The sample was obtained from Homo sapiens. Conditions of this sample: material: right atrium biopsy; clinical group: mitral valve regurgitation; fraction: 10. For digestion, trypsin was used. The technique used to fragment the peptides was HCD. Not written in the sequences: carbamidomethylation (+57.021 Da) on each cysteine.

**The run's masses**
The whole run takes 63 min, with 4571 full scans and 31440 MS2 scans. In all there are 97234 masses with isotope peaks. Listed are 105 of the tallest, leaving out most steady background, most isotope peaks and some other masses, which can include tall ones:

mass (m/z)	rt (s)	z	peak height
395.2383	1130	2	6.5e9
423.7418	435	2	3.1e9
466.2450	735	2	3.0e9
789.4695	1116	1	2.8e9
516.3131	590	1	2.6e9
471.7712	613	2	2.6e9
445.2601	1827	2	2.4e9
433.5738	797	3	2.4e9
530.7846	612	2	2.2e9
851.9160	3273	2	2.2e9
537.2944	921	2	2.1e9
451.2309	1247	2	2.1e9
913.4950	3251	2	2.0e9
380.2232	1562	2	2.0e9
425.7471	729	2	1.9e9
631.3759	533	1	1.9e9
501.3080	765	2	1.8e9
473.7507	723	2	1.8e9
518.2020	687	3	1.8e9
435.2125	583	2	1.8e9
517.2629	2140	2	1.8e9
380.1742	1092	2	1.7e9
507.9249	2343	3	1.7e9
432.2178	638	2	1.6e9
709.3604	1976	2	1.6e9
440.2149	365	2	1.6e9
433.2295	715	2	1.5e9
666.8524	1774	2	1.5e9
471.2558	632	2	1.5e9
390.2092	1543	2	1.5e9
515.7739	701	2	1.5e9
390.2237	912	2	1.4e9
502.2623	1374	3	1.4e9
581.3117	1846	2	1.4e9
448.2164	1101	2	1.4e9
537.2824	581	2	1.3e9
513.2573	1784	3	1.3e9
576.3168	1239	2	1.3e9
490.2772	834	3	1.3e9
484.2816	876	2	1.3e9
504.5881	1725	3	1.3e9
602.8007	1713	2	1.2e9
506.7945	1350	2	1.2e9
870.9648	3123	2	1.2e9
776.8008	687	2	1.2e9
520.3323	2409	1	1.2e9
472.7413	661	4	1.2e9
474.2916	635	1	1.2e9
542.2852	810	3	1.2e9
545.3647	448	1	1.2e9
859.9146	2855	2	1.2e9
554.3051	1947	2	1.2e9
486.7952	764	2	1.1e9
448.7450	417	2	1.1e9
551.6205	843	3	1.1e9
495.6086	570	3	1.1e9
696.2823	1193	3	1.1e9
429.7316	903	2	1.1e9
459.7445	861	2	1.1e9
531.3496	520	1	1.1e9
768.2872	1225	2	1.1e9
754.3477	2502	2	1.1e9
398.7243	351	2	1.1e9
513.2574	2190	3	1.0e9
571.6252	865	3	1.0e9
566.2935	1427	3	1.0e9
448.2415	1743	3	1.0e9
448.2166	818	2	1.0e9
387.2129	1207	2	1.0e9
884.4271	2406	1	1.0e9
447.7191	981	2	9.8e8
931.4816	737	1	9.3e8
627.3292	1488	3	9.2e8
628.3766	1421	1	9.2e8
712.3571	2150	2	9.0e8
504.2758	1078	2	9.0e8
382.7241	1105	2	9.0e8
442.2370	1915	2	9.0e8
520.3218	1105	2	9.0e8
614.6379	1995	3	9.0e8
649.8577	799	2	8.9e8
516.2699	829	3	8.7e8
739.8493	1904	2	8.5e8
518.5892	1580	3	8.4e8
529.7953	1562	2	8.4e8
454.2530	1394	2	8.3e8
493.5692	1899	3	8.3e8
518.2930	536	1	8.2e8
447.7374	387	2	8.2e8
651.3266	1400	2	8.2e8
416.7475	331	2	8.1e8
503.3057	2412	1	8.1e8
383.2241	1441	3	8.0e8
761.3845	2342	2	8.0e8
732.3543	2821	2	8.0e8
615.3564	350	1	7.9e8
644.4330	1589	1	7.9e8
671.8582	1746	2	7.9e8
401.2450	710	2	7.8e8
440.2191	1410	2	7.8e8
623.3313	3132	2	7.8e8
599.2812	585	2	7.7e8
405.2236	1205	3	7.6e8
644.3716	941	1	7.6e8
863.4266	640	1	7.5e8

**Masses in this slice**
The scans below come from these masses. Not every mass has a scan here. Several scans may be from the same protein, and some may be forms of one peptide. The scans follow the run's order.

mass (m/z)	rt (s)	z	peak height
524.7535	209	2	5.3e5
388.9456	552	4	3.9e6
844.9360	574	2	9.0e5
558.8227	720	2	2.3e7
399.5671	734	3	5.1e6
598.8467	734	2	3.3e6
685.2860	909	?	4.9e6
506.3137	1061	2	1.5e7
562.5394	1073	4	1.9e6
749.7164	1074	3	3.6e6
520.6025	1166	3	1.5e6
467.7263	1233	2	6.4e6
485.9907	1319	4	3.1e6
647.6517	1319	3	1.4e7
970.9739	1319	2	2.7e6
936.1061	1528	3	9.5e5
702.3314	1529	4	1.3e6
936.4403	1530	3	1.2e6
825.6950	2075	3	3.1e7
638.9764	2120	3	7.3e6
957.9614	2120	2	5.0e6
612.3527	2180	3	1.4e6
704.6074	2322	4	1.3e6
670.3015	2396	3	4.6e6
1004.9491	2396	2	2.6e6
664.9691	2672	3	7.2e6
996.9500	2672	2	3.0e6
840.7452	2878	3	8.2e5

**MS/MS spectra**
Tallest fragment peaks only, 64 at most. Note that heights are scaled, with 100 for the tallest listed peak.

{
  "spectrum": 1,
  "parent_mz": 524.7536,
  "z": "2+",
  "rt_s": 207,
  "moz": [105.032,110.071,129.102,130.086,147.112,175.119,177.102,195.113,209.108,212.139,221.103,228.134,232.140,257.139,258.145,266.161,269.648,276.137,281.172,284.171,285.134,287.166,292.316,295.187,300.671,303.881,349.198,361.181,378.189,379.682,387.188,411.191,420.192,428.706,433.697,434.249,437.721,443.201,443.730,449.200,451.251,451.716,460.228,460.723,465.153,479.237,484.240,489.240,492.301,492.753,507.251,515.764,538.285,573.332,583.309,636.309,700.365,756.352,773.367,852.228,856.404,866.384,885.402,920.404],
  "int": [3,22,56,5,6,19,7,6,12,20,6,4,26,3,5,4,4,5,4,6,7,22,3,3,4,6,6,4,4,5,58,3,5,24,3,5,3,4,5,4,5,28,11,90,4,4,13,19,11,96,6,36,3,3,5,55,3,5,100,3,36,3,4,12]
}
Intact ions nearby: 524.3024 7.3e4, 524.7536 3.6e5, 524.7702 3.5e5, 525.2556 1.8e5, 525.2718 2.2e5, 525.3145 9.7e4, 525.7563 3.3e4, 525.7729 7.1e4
ID: KM(+15.99)HFQEGR
Assignment confidence: 0.99
Protein: Cdc42-interacting protein 4 (TRIP10, Q15642)
Assignments:
175.119	y1 +R
232.140	y2 +G
361.181	y3 +E
489.240	y4 +Q
636.309	y5 +F
773.367	y6 +H
387.188	y6++
920.404	y7 +M(+15.99)
276.137	b2 +KM(+15.99)
856.404	y7-CH4SO
212.139	b2-CH4SO
349.198	b3-CH4SO
492.753	precursor-CH4SO++
110.071	imm(H)

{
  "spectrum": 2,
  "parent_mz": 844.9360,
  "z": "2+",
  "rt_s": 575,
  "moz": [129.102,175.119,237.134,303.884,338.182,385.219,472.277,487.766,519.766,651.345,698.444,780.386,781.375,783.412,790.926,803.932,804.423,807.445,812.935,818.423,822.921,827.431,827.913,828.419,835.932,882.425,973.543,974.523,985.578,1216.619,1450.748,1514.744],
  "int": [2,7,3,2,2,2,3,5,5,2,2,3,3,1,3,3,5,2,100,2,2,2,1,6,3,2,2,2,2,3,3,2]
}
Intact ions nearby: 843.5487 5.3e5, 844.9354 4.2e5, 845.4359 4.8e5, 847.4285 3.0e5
ID: unidentified

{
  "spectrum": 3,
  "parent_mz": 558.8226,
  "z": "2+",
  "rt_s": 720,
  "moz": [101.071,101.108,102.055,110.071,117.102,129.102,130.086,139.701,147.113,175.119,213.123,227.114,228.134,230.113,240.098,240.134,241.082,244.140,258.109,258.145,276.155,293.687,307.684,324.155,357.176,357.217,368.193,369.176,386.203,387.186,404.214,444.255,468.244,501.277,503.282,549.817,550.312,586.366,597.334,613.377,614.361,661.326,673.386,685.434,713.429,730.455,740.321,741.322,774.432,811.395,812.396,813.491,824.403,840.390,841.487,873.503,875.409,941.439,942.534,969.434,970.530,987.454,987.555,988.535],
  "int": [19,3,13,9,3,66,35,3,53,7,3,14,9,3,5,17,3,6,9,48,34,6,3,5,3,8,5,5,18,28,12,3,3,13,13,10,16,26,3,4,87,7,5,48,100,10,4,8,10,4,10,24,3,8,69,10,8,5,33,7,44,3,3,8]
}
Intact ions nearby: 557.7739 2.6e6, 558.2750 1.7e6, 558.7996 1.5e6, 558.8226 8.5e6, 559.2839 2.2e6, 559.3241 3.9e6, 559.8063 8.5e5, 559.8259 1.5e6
ID: SRVTGIVQEK
Assignment confidence: 0.99
Protein: E3 ubiquitin-protein ligase RNF123 (RNF123, Q5XPI4)
Assignments:
147.113	y1 +K
276.155	y2 +E
404.214	y3 +Q
503.282	y4 +V
673.386	y6 +GI
774.432	y7 +T
873.503	y8 +V
244.140	b2 +SR
444.255	b4 +VT
501.277	b5 +G
614.361	b6 +I
307.684	b6++
713.429	b7 +V
357.217	b7++
841.487	b8 +Q
970.530	b9 +E
129.102	y1-H2O
130.086	y1-NH3
258.145	y2-H2O
386.203	y3-H2O
387.186	y3-NH3
227.114	b2-NH3
597.334	b6-NH3
586.366	a6
685.434	a7
813.491	a8
942.534	a9
549.817	precursor-H2O++
550.312	precursor-NH3++
228.134	internal-VQ
230.113	internal-QE-CO
240.098	internal-QE-H2O
258.109	internal-QE
357.176	internal-VQE
101.071	imm(Q)
101.108	imm(K)
102.055	imm(E)

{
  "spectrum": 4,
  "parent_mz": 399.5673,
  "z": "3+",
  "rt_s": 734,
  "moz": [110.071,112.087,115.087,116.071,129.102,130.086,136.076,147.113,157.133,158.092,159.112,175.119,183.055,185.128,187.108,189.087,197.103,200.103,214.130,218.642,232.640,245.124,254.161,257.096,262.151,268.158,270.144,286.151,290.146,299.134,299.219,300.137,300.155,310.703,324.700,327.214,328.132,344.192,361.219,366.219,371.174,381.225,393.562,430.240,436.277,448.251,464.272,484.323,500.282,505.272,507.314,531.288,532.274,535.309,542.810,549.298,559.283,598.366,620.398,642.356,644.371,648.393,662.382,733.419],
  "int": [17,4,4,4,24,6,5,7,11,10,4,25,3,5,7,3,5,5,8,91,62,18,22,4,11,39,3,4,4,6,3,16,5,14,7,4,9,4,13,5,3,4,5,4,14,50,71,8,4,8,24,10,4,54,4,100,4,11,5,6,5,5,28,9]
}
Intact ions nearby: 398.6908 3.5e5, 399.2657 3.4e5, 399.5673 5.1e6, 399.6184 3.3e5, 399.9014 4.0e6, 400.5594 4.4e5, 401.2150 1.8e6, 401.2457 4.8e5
ID: GRLHALTSVSR
Assignment confidence: 0.99
Protein: Xin actin-binding repeat-containing protein 1 (XIRP1, Q702N8)
Assignments:
175.119	y1 +R
262.151	y2 +S
361.219	y3 +V
448.251	y4 +S
549.298	y5 +T
662.382	y6 +L
733.419	y7 +A
214.130	b2 +GR
327.214	b3 +L
464.272	b4 +H
232.640	b4++
535.309	b5 +A
268.158	b5++
648.393	b6 +L
324.700	b6++
158.092	y1-NH3
245.124	y2-NH3
344.192	y3-NH3
430.240	y4-H2O
531.288	y5-H2O
532.274	y5-NH3
644.371	y6-H2O
197.103	b2-NH3
366.219	b7-H2O++
299.219	a3
436.277	a4
507.314	a5
620.398	a6
393.562	precursor-H2O+++
157.133	internal-AL-CO
159.112	internal-SV-CO
185.128	internal-AL
187.108	internal-SV
189.087	internal-TS
110.071	imm(H)
112.087	imm(R-NH3)

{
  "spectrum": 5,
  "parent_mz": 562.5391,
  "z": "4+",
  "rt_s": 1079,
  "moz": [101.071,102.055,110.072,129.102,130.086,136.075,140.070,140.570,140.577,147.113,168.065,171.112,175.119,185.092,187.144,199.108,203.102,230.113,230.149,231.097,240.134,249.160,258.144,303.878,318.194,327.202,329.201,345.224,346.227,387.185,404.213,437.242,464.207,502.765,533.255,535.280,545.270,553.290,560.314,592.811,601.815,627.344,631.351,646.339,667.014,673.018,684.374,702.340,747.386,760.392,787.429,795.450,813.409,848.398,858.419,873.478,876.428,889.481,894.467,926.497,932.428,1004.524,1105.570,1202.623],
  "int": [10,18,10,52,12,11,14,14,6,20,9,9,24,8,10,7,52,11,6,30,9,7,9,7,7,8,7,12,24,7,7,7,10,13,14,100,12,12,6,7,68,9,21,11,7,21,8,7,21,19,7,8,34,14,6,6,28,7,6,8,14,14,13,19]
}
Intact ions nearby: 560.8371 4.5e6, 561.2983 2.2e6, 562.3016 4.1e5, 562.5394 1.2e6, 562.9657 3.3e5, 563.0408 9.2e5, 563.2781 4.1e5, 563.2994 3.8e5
ID: TETQEKNTLPTKETIEQEK
Assignment confidence: 0.99
Protein: Thymosin beta-10 (TMSB10, P63313)
Assignments:
147.113	y1 +K
404.213	y3 +QE
533.255	y4 +E
646.339	y5 +I
747.386	y6 +T
876.428	y7 +E
1004.524	y8 +K
502.765	y8++
1105.570	y9 +T
553.290	y9++
1202.623	y10 +P
601.815	y10++
894.467	y15++
673.018	y17+++ +TQ
231.097	b2 +TE
932.428	b8
129.102	y1-H2O
130.086	y1-NH3
258.144	y2-H2O
387.185	y3-NH3
858.419	y7-H2O
592.811	y10-H2O++
203.102	a2
171.112	internal-PT-CO
199.108	internal-PT
230.113	internal-TQ
230.149	internal-TK
327.202	internal-PTK
101.071	imm(Q)
102.055	imm(E)

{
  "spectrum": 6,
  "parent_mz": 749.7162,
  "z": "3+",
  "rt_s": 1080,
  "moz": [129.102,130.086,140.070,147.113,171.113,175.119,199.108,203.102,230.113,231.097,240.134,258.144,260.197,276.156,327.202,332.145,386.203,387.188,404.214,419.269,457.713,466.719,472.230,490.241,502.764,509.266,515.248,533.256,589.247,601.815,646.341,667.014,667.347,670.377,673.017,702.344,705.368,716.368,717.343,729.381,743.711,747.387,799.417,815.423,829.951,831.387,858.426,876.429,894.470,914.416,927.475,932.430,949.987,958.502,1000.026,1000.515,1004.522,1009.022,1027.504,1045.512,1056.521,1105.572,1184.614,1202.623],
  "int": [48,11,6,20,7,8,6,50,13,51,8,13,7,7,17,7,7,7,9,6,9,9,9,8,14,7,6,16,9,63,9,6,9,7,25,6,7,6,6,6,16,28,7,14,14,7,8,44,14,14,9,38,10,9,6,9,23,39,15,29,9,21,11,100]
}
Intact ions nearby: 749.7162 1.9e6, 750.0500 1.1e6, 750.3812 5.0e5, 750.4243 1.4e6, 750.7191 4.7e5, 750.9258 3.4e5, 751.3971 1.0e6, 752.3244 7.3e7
Same neutral mass as scan 5, at another charge and at about the same time. The peaks in common include scan 5's y7, y8, y8++, y9, y10, y10++, y15++ and y17+++.
ID: TETQEKNTLPTKETIEQEK
Assignment confidence: 0.99
Protein: Thymosin beta-10 (TMSB10, P63313)
Assignments:
147.113	y1 +K
276.156	y2 +E
404.214	y3 +Q
533.256	y4 +E
646.341	y5 +I
747.387	y6 +T
876.429	y7 +E
1004.522	y8 +K
502.764	y8++
1105.572	y9 +T
1202.623	y10 +P
601.815	y10++
829.951	y14++
894.470	y15++ +E
958.502	y16++ +Q
1009.022	y17++ +T
673.017	y17+++
231.097	b2 +TE
332.145	b3 +T
589.247	b5 +QE
717.343	b6 +K
831.387	b7 +N
932.430	b8 +T
466.719	b8++
1045.512	b9 +L
129.102	y1-H2O
130.086	y1-NH3
258.144	y2-H2O
386.203	y3-H2O
387.188	y3-NH3
515.248	y4-H2O
729.381	y6-H2O
858.426	y7-H2O
1184.614	y10-H2O
949.987	y16-NH3++
1000.026	y17-H2O++
1000.515	y17-NH3++
914.416	b8-H2O
457.713	b8-H2O++
1027.504	b9-H2O
203.102	a2
743.711	precursor-H2O+++
171.113	internal-PT-CO
199.108	internal-PT
230.113	internal-TQ
327.202	internal-PTK
670.377	internal-PTKETI

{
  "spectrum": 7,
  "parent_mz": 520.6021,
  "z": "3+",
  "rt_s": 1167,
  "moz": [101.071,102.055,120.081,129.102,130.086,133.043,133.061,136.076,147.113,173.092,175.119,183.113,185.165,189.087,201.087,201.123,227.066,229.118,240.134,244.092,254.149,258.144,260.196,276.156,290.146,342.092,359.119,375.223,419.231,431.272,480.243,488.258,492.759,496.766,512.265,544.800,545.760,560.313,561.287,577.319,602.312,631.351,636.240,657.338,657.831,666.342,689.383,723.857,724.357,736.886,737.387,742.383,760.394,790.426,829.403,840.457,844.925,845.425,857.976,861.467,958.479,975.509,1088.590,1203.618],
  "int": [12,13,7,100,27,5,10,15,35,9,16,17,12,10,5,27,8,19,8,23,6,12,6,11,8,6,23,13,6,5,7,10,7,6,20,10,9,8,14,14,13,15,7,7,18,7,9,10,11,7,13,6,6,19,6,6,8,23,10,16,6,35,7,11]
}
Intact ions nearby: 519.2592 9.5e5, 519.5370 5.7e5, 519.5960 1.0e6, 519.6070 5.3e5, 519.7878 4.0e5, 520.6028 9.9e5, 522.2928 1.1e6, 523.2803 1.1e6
ID: LDQDINATKADVEK
Assignment confidence: 0.99
Protein: Cdc42-interacting protein 4 (TRIP10, Q15642)
Assignments:
147.113	y1 +K
276.156	y2 +E
375.223	y3 +V
561.287	y5 +AD
689.383	y6 +K
790.426	y7 +T
861.467	y8 +A
975.509	y9 +N
488.258	y9++
1088.590	y10 +I
544.800	y10++
1203.618	y11 +D
602.312	y11++
666.342	y12++ +Q
723.857	y13++ +D
229.118	b2 +LD
129.102	y1-H2O
130.086	y1-NH3
258.144	y2-H2O
958.479	y9-NH3
657.338	y12-H2O++
657.831	y12-NH3++
201.123	a2
359.119	internal-DQD
101.071	imm(Q)
102.055	imm(E)
724.357	y13++ isotope

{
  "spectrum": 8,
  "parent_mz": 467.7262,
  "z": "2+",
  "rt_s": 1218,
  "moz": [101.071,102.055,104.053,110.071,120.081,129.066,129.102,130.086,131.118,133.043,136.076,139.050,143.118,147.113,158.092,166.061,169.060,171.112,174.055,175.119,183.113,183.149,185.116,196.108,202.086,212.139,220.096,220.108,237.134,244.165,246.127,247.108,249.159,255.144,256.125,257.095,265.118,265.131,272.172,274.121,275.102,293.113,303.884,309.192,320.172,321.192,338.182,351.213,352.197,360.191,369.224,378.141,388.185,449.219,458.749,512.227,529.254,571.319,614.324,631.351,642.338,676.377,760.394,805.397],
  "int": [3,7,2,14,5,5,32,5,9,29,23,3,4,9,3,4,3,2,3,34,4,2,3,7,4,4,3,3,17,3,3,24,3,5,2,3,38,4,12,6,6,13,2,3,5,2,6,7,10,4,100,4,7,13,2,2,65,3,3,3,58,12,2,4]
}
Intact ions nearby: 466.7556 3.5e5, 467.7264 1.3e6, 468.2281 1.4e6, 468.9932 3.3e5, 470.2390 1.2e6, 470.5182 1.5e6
ID: EYLCPPR
Assignment confidence: 0.99
Protein: Xin actin-binding repeat-containing protein 1 (XIRP1, Q702N8)
Assignments:
175.119	y1 +R
272.172	y2 +P
369.224	y3 +P
529.254	y4 +C
265.131	y4++
642.338	y5 +L
805.397	y6 +Y
293.113	b2 +EY
158.092	y1-NH3
255.144	y2-NH3
351.213	y3-H2O
352.197	y3-NH3
512.227	y4-NH3
275.102	b2-H2O
388.185	b3-H2O
102.055	a1
265.118	a2
246.127	internal-LC-CO
274.121	internal-LC
133.043	imm(C(cam))
136.076	imm(Y)

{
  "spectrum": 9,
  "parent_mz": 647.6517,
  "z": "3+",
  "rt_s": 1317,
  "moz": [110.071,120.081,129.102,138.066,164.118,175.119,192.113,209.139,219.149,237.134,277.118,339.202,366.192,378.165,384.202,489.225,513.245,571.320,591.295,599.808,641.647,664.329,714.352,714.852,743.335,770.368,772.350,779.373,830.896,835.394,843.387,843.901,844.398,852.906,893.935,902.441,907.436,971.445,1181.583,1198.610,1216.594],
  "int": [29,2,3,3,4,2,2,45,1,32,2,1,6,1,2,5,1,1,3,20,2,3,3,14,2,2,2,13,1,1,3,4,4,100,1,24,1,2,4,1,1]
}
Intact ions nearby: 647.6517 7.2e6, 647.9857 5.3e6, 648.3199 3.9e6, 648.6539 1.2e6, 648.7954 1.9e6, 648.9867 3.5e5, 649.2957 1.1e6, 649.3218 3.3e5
ID: HVFETEPLQASGRPCGR
Assignment confidence: 0.99
Protein: Xin actin-binding repeat-containing protein 1 (XIRP1, Q702N8)
Assignments:
175.119	y1 +R
489.225	y4 +PCG
1198.610	y11
599.808	y11++
664.329	y12++ +E
714.852	y13++ +T
779.373	y14++ +E
852.906	y15++ +F
902.441	y16++ +V
237.134	b2 +HV
384.202	b3 +F
513.245	b4 +E
743.335	b6 +TE
772.350	y7-NH3
843.387	y8-NH3
971.445	y9-NH3
1181.583	y11-NH3
591.295	y11-NH3++
770.368	y14-H2O++
843.901	y15-H2O++
844.398	y15-NH3++
893.935	y16-NH3++
366.192	b3-H2O
209.139	a2
641.647	precursor-H2O+++
277.118	internal-FE
339.202	internal-PLQ
378.165	internal-FET
110.071	imm(H)
120.081	imm(F)

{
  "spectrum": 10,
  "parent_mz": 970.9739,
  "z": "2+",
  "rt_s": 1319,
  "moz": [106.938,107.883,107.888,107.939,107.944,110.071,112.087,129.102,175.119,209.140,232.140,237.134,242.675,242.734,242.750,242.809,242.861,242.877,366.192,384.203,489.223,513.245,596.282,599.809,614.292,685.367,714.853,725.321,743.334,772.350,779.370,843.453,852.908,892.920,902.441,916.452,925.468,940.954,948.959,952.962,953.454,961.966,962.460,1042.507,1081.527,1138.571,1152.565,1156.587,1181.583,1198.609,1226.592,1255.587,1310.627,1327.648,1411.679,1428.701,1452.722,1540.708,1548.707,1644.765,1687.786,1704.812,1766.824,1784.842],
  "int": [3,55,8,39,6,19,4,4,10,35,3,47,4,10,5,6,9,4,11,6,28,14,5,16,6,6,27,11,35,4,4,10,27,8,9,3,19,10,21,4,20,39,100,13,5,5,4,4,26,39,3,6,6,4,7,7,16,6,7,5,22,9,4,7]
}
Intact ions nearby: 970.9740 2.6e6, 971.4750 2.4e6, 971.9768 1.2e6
Same neutral mass as scan 9, in a different charge state and at about the same time. Shared peaks include scan 9's y1, y4, y11, y11++, y13++, y14++, y15++ and y16++.
ID: HVFETEPLQASGRPCGR
Assignment confidence: 0.99
Protein: Xin actin-binding repeat-containing protein 1 (XIRP1, Q702N8)
Assignments:
175.119	y1 +R
232.140	y2 +G
489.223	y4 +PC
1198.609	y11
599.809	y11++
1327.648	y12 +E
1428.701	y13 +T
714.853	y13++
779.370	y14++ +E
1704.812	y15 +F
852.908	y15++
902.441	y16++ +V
237.134	b2 +HV
384.203	b3 +F
513.245	b4 +E
614.292	b5 +T
743.334	b6 +E
1081.527	b9 +PLQ
1152.565	b10 +A
1452.722	b13 +SGR
1766.824	b16 +PCG
772.350	y7-NH3
1181.583	y11-NH3
1310.627	y12-NH3
1411.679	y13-NH3
1540.708	y14-NH3
1687.786	y15-NH3
366.192	b3-H2O
596.282	b5-H2O
725.321	b6-H2O
209.140	a2
961.966	precursor-H2O++
962.460	precursor-NH3++
110.071	imm(H)
112.087	imm(R-NH3)

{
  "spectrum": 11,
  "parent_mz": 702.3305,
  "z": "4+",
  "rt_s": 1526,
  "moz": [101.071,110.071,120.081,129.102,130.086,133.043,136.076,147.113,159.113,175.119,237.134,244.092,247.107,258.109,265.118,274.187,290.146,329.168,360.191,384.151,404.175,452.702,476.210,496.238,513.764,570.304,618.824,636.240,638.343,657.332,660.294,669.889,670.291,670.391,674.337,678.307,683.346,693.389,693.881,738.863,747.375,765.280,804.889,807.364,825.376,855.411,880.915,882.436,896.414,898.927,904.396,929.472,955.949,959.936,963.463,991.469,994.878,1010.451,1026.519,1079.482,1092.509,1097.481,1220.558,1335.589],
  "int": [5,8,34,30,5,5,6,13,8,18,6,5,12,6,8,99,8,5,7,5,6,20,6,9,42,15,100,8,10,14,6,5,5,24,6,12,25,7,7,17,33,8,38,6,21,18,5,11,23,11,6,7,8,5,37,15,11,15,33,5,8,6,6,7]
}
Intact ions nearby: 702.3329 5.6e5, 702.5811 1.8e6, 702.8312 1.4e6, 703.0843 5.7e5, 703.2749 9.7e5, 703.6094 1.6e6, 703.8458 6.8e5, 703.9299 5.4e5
ID: KFEEGSFANSTDQEPTRPQPGGGDVR
Assignment confidence: 0.99
Protein: Xin actin-binding repeat-containing protein 1 (XIRP1, Q702N8)
Assignments:
175.119	y1 +R
274.187	y2 +V
657.332	y7
329.168	y7++
882.436	y9 +PQ
618.824	y12++ +PTR
683.346	y13++ +E
747.375	y14++ +Q
804.889	y15++ +D
855.411	y16++ +T
898.927	y17++ +S
955.949	y18++ +N
991.469	y19++ +A
678.307	b6
825.376	b7 +F
896.414	b8 +A
1010.451	b9 +N
1097.481	b10 +S
674.337	y13-H2O++
738.863	y14-NH3++
660.294	b6-H2O
807.364	b7-H2O
1079.482	b10-H2O
244.092	internal-DQ
258.109	internal-QE
384.151	internal-PGGGD
101.071	imm(Q)
120.081	imm(F)

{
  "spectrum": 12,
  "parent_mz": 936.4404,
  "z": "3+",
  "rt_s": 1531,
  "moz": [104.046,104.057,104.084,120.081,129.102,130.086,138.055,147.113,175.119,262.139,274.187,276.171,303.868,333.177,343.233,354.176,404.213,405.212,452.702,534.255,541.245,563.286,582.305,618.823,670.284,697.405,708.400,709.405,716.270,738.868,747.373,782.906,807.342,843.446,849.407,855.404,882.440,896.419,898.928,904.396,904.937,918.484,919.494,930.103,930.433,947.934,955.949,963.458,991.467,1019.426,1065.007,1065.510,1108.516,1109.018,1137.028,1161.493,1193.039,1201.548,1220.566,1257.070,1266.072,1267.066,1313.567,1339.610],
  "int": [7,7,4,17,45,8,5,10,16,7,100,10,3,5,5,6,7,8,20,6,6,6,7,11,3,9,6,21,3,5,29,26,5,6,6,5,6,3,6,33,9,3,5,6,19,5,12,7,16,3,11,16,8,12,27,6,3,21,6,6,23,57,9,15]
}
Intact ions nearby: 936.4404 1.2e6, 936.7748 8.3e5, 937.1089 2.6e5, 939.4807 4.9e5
ID: KFEEGSFANSTDQEPTRPQPGGGDVR picked at isotope +1
Assignment confidence: 0.99
Protein: Xin actin-binding repeat-containing protein 1 (XIRP1, Q702N8)
Assignments:
175.119	y1 +R
274.187	y2 +V
882.440	y9
618.823	y12++ +PTR
747.373	y14++ +QE
855.404	y16++ +TD
898.928	y17++ +S
955.949	y18++ +N
991.467	y19++ +A
1065.007	y20++ +F
1108.516	y21++ +S
1137.028	y22++ +G
1201.548	y23++ +E
1266.072	y24++ +E
1339.610	y25++ +F
276.171	b2 +KF
405.212	b3 +E
534.255	b4 +E
896.419	b8
1313.567	b12
1267.066	b24++
738.868	y14-NH3++
1193.039	y23-NH3++
1257.070	y24-H2O++
930.103	precursor-H2O+++
930.433	precursor-NH3+++
120.081	imm(F)
1065.510	y20++ isotope
1109.018	y21++ isotope

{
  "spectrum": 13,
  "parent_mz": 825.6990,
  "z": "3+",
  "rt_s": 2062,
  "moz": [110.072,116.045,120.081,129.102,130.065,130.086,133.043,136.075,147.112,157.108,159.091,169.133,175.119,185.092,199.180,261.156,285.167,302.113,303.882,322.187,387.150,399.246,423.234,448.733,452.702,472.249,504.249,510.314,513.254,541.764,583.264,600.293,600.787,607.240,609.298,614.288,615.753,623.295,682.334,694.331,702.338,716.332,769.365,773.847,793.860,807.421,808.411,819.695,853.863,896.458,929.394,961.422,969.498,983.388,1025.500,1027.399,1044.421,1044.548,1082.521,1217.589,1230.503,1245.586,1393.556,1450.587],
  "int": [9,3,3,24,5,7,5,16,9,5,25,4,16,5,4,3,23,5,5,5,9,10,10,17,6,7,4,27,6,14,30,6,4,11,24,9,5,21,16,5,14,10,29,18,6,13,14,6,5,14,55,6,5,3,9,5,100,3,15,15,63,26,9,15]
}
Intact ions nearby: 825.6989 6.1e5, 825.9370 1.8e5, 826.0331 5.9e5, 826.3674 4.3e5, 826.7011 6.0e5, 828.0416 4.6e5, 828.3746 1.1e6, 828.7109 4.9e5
ID: RQPKPSSDEGYWDCSVCTFR
Assignment confidence: 0.99
Protein: YY1-associated factor 2 (YAF2, Q8IY57)
Assignments:
175.119	y1 +R
322.187	y2 +F
423.234	y3 +T
583.264	y4 +C
682.334	y5 +V
769.365	y6 +S
929.394	y7 +C
1044.421	y8 +D
1230.503	y9 +W
615.753	y9++
1393.556	y10 +Y
1450.587	y11 +G
983.388	y16++
285.167	b2 +RQ
510.314	b4 +PK
896.458	b8
448.733	b8++
1025.500	b9 +E
513.254	b9++
1082.521	b10 +G
541.764	b10++
1245.586	b11 +Y
623.295	b11++
716.332	b12++ +W
773.847	b13++ +D
853.863	b14++ +C
157.108	y1-H2O
1027.399	y8-NH3
607.240	y9-NH3++
504.249	b9-H2O++
614.288	b11-H2O++
1217.589	a11
819.695	precursor-H2O+++
185.092	internal-PS
302.113	internal-WD
387.150	internal-PSSD
120.081	imm(F)
133.043	imm(C(cam))
136.075	imm(Y)
159.091	imm(W)

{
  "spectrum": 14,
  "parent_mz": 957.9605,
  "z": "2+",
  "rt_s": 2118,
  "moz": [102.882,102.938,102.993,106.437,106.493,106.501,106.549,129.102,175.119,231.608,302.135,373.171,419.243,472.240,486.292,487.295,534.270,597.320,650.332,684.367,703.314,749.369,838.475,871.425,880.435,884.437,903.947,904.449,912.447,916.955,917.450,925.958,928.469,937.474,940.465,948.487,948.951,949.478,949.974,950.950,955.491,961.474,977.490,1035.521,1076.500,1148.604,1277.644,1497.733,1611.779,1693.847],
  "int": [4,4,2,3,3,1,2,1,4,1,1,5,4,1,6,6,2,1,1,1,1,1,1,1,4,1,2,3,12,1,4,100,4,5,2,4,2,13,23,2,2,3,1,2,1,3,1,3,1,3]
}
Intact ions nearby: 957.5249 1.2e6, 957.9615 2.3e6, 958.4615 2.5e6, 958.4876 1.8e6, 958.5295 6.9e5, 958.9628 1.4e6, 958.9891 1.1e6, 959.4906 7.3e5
ID: M(+15.99)RNGYELSPTAAANFTR
Assignment confidence: 0.90
Protein: Proteasome subunit beta type-2 (PSMB2, P49721)
Assignments:
175.119	y1 +R
948.487	y9
1035.521	y10 +S
1148.604	y11 +L
1277.644	y12 +E
1497.733	y14 +GY
749.369	y14++
1611.779	y15 +N
884.437	y16++ +R
703.314	b6-CH4SO
925.958	precursor-CH4SO++
948.951	precursor-H2O++

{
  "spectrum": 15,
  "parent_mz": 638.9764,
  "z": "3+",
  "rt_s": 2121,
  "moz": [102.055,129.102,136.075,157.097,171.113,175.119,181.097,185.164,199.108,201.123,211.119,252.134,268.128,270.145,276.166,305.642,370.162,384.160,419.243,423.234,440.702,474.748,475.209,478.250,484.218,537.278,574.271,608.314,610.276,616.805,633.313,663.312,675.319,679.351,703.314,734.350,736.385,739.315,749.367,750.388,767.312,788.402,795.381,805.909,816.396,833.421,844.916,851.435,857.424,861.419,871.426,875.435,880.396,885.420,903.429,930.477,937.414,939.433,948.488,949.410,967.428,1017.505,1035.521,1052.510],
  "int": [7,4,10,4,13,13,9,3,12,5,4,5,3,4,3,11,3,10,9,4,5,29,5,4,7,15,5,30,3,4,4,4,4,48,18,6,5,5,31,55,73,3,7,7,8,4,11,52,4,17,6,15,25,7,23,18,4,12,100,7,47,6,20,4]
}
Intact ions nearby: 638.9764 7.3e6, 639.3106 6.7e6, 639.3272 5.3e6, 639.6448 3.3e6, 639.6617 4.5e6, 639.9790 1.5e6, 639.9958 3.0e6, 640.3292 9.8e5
The same neutral mass as scan 14, in a different charge state and at about the same time. The peaks in common include that scan's y1, y9, y10 and y14++.
ID: M(+15.99)RNGYELSPTAAANFTR
Assignment confidence: 0.99
Protein: Proteasome subunit beta type-2 (PSMB2, P49721)
Assignments:
175.119	y1 +R
276.166	y2 +T
423.234	y3 +F
537.278	y4 +N
608.314	y5 +A
679.351	y6 +A
750.388	y7 +A
851.435	y8 +T
948.488	y9 +P
474.748	y9++
1035.521	y10 +S
749.367	y14++
475.209	b4
767.312	b6 +YE
384.160	b6++
880.396	b7 +L
440.702	b7++
967.428	b8 +S
484.218	b8++
833.421	y8-H2O
930.477	y9-H2O
1017.505	y10-H2O
875.435	y16-H2O++
574.271	b5-CH4SO
703.314	b6-CH4SO
816.396	b7-CH4SO
903.429	b8-CH4SO
949.410	b8-H2O
610.276	b11-NH3++
739.315	a6
939.433	a8
171.113	internal-PT-CO
181.097	internal-PT-H2O
199.108	internal-PT
201.123	internal-LS
252.134	internal-PTA-H2O
270.145	internal-PTA
102.055	imm(E)
136.075	imm(Y)

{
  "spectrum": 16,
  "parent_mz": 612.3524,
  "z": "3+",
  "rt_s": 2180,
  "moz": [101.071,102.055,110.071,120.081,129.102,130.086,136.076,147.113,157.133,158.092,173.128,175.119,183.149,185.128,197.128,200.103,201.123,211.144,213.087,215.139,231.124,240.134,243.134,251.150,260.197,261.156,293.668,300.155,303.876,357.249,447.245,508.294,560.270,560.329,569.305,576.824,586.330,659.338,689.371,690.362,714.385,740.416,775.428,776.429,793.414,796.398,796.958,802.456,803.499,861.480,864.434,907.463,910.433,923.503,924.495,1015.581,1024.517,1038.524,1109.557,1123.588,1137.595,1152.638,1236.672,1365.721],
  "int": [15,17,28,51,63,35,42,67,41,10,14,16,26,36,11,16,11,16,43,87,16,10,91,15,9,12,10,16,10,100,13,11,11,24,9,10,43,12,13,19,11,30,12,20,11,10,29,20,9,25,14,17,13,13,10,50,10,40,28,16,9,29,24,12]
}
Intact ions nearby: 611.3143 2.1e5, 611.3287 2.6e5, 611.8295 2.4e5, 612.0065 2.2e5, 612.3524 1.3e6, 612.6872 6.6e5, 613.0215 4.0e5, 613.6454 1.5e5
ID: IEIAQKHPDIYAVPIK
Assignment confidence: 0.99
Protein: Tight junction protein 2 (TJP2, Q9UDY2)
Assignments:
147.113	y1 +K
260.197	y2 +I
357.249	y3 +P
803.499	y7
1015.581	y9 +PD
508.294	y9++
1152.638	y10 +H
576.824	y10++
740.416	y13++ +AQK
796.958	y14++ +I
861.480	y15++ +E
243.134	b2 +IE
690.362	b12++
129.102	y1-H2O
130.086	y1-NH3
802.456	b7-H2O
215.139	a2
157.133	internal-IA-CO
183.149	internal-PI-CO
185.128	internal-IA
197.128	internal-VP
200.103	internal-AQ
211.144	internal-PI
213.087	internal-PD
560.270	internal-PDIYA
659.338	internal-PDIYAV
101.071	imm(Q)
102.055	imm(E)
110.071	imm(H)
136.076	imm(Y)

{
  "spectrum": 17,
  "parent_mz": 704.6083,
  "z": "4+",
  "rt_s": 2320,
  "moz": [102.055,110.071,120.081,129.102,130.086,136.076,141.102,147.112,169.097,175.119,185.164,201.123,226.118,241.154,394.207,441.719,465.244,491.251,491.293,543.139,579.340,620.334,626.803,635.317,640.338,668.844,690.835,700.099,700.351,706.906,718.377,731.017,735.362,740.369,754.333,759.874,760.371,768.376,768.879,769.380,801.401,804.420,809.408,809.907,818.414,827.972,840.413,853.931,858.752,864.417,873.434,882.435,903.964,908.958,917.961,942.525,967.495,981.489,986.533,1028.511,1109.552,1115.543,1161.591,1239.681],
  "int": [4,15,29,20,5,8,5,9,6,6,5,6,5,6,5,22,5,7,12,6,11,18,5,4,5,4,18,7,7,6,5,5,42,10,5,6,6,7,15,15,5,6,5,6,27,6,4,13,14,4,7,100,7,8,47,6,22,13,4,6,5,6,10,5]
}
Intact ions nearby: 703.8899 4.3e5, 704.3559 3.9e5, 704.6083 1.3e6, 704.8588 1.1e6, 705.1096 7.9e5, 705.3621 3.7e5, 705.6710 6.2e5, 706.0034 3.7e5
ID: EGPSRLPGYASHQVGVAGAVFDESTRK
Assignment confidence: 0.99
Protein: Nucleoside diphosphate-linked moiety X motif 6 (NUDT6, P53370)
Assignments:
147.112	y1 +K
491.293	y4 +STR
620.334	y5 +E
735.362	y6 +D
882.435	y7 +F
441.719	y7++
981.489	y8 +V
491.251	y8++
1109.552	y10 +GA
668.844	y13++ +GVA
718.377	y14++ +V
640.338	b6
1028.511	b10
1115.543	b11 +S
626.803	b12++ +H
690.835	b13++ +Q
740.369	b14++ +V
768.879	b15++ +G
818.414	b16++ +V
853.931	b17++ +A
917.961	b19++ +GA
967.495	b20++ +V
129.102	y1-H2O
130.086	y1-NH3
864.417	y7-H2O
759.874	b15-H2O++
760.371	b15-NH3++
809.408	b16-H2O++
809.907	b16-NH3++
873.434	b18-H2O++
908.958	b19-H2O++
102.055	a1
700.099	precursor-H2O++++
700.351	precursor-NH3++++
110.071	imm(H)
120.081	imm(F)
136.076	imm(Y)
769.380	b15++ isotope

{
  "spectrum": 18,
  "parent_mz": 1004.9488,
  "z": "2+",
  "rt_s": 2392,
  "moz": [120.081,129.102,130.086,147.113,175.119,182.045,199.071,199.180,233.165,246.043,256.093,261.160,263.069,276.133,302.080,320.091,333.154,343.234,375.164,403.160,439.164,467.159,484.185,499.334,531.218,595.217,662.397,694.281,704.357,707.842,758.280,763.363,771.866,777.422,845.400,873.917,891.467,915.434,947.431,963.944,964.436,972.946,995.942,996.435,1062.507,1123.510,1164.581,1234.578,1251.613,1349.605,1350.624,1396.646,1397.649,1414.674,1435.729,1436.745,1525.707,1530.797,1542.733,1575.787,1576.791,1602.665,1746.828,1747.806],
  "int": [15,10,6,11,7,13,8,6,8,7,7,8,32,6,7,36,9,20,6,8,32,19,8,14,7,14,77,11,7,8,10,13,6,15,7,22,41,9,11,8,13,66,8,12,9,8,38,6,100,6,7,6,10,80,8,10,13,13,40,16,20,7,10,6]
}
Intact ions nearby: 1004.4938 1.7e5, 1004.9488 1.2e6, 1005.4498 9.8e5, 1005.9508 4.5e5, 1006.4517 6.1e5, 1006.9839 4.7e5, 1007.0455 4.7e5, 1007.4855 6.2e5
ID: DM(+15.99)GFQYSCINDYRPVK
Assignment confidence: 0.99
Protein: ADP-ribosyl cyclase/cyclic ADP-ribose hydrolase 2 (BST1, Q10588)
Assignments:
147.113	y1 +K
343.234	y3 +PV
499.334	y4 +R
662.397	y5 +Y
777.422	y6 +D
891.467	y7 +N
1164.581	y9 +CI
1251.613	y10 +S
1414.674	y11 +Y
707.842	y11++
1542.733	y12 +Q
771.866	y12++
845.400	y13++ +F
1746.828	y14 +G
873.917	y14++
947.431	y15++ +M(+15.99)
263.069	b2 +DM(+15.99)
320.091	b3 +G
467.159	b4 +F
595.217	b5 +Q
758.280	b6 +Y
129.102	y1-H2O
130.086	y1-NH3
1234.578	y10-NH3
1397.649	y11-NH3
1525.707	y12-NH3
763.363	y12-NH3++
915.434	y15-CH4SO++
199.071	b2-CH4SO
256.093	b3-CH4SO
302.080	b3-H2O
403.160	b4-CH4SO
531.218	b5-CH4SO
694.281	b6-CH4SO
1602.665	b13-CH4SO
439.164	a4
972.946	precursor-CH4SO++
995.942	precursor-H2O++
996.435	precursor-NH3++
276.133	internal-FQ
333.154	internal-GFQ
120.081	imm(F)

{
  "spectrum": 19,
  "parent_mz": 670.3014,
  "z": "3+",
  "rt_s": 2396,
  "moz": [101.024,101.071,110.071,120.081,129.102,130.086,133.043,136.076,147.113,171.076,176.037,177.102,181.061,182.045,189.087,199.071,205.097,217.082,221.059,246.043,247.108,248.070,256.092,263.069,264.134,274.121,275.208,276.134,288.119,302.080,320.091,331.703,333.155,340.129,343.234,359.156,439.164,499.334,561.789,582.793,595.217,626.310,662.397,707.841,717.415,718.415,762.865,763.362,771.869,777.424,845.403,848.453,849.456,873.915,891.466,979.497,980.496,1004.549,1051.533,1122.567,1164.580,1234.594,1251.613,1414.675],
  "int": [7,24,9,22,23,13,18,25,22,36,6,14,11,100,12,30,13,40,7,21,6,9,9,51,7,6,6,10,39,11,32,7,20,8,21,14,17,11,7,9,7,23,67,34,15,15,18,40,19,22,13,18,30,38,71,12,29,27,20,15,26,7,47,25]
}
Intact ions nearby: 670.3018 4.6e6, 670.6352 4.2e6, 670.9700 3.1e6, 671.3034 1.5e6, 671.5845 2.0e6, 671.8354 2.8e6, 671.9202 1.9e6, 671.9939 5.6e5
Same neutral mass as scan 18, in a different charge state and at about the same time. Shared peaks include that scan's y7, y9, y10, y11, y11++, y12++, y13++ and y14++.
ID: DM(+15.99)GFQYSCINDYRPVK
Assignment confidence: 0.99
Protein: ADP-ribosyl cyclase/cyclic ADP-ribose hydrolase 2 (BST1, Q10588)
Assignments:
147.113	y1 +K
343.234	y3 +PV
499.334	y4 +R
662.397	y5 +Y
331.703	y5++
777.424	y6 +D
891.466	y7 +N
1004.549	y8 +I
1164.580	y9 +C
582.793	y9++
1251.613	y10 +S
626.310	y10++
1414.675	y11 +Y
707.841	y11++
771.869	y12++ +Q
845.403	y13++ +F
873.915	y14++ +G
263.069	b2 +DM(+15.99)
320.091	b3 +G
595.217	b5 +FQ
129.102	y1-H2O
130.086	y1-NH3
1234.594	y10-NH3
762.865	y12-H2O++
763.362	y12-NH3++
199.071	b2-CH4SO
256.092	b3-CH4SO
302.080	b3-H2O
177.102	internal-GF-CO
205.097	internal-GF
248.070	internal-SC
274.121	internal-CI
276.134	internal-FQ
333.155	internal-GFQ
101.071	imm(Q)
120.081	imm(F)
133.043	imm(C(cam))
136.076	imm(Y)

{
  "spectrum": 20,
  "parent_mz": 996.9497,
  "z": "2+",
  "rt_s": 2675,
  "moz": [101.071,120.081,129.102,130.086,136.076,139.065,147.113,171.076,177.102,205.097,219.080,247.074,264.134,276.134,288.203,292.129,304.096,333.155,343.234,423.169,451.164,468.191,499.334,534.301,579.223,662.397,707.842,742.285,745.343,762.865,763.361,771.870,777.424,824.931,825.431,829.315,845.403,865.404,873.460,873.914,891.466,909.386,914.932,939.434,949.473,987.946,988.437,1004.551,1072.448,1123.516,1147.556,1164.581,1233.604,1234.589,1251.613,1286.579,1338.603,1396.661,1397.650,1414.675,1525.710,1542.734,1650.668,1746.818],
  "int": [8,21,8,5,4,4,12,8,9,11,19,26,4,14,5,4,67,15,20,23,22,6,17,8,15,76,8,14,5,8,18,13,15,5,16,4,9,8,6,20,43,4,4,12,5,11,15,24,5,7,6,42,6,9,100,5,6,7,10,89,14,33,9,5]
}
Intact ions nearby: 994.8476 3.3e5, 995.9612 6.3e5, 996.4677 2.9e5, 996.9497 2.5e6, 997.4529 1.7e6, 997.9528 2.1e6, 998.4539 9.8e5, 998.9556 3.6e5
Against scan 19, the neutral mass is about 16.00 Da lighter. The peaks in common include scan 19's y8, y9, y10, y11, y11++, y12++, y13++ and y14++. Shifted by that mass: scan 19's b2 to 247.074, b3 to 304.096, b5 to 579.223.
ID: DMGFQYSCINDYRPVK
Assignment confidence: 0.99
Protein: ADP-ribosyl cyclase/cyclic ADP-ribose hydrolase 2 (BST1, Q10588)
Assignments:
147.113	y1 +K
343.234	y3 +PV
499.334	y4 +R
662.397	y5 +Y
777.424	y6 +D
891.466	y7 +N
1004.551	y8 +I
1164.581	y9 +C
1251.613	y10 +S
1414.675	y11 +Y
707.842	y11++
1542.734	y12 +Q
771.870	y12++
845.403	y13++ +F
1746.818	y14 +G
873.914	y14++
939.434	y15++ +M
247.074	b2 +DM
304.096	b3 +G
451.164	b4 +F
579.223	b5 +Q
742.285	b6 +Y
829.315	b7 +S
1650.668	b13
129.102	y1-H2O
130.086	y1-NH3
873.460	y7-H2O
1147.556	y9-NH3
1233.604	y10-H2O
1234.589	y10-NH3
1396.661	y11-H2O
1397.650	y11-NH3
1525.710	y12-NH3
762.865	y12-H2O++
763.361	y12-NH3++
865.404	y14-NH3++
219.080	a2
423.169	a4
987.946	precursor-H2O++
988.437	precursor-NH3++
177.102	internal-GF-CO
205.097	internal-GF
264.134	internal-QY-CO
276.134	internal-FQ
292.129	internal-QY
333.155	internal-GFQ
101.071	imm(Q)
120.081	imm(F)
136.076	imm(Y)

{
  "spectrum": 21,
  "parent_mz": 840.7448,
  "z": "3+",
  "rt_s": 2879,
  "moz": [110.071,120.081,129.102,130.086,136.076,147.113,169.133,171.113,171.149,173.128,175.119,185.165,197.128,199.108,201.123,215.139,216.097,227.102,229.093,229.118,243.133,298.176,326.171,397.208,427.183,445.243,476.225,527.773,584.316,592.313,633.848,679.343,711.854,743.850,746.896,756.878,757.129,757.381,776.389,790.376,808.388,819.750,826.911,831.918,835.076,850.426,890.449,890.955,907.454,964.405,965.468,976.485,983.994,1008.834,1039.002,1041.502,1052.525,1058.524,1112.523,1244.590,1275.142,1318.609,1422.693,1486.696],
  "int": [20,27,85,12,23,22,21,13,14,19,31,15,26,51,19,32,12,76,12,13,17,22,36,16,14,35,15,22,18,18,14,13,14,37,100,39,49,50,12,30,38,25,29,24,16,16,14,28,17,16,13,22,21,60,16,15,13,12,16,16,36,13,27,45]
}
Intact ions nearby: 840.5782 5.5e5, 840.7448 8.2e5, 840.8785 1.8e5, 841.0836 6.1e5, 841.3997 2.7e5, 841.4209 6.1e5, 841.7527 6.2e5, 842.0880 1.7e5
ID: unidentified

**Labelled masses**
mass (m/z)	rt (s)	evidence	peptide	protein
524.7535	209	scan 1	KM(+15.99)HFQEGR	TRIP10
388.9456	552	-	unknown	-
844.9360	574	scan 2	unknown	-
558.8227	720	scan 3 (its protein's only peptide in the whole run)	SRVTGIVQEK	RNF123 (rests on one peptide)
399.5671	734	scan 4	GRLHALTSVSR	XIRP1
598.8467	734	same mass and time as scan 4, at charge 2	GRLHALTSVSR	XIRP1
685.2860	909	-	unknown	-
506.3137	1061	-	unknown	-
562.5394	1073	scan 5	TETQEKNTLPTKETIEQEK	TMSB10
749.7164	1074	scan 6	TETQEKNTLPTKETIEQEK	TMSB10
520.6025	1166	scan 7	LDQDINATKADVEK	TRIP10
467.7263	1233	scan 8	EYLCPPR	XIRP1
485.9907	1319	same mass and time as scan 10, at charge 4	HVFETEPLQASGRPCGR	XIRP1
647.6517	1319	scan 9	HVFETEPLQASGRPCGR	XIRP1
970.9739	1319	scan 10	HVFETEPLQASGRPCGR	XIRP1
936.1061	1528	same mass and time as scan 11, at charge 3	KFEEGSFANSTDQEPTRPQPGGGDVR	XIRP1
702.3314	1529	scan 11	KFEEGSFANSTDQEPTRPQPGGGDVR	XIRP1
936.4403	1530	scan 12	KFEEGSFANSTDQEPTRPQPGGGDVR picked at isotope +1	XIRP1
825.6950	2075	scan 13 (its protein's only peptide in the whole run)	RQPKPSSDEGYWDCSVCTFR	YAF2 (rests on one peptide)
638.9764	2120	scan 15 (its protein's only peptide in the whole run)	M(+15.99)RNGYELSPTAAANFTR	PSMB2 (rests on one peptide)
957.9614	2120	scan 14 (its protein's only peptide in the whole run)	M(+15.99)RNGYELSPTAAANFTR	PSMB2 (rests on one peptide)
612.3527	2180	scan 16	IEIAQKHPDIYAVPIK	TJP2
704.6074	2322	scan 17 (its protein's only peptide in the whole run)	EGPSRLPGYASHQVGVAGAVFDESTRK	NUDT6 (rests on one peptide)
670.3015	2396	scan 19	DM(+15.99)GFQYSCINDYRPVK	BST1
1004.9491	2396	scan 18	DM(+15.99)GFQYSCINDYRPVK	BST1
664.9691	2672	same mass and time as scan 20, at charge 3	DMGFQYSCINDYRPVK	BST1
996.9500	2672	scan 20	DMGFQYSCINDYRPVK	BST1
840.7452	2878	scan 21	unknown	-

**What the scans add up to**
- Scans 1 and 7: 2 peptides of Cdc42-interacting protein 4 (TRIP10, Q15642). These scans cover residues 114-121 and 158-171 of its 601 residues.
- Scans 4, 8, 9, 10, 11 and 12: 4 peptides of Xin actin-binding repeat-containing protein 1 (XIRP1, Q702N8). These scans cover residues 129-154, 491-501, 661-677 and 1652-1658 of its 1843 residues.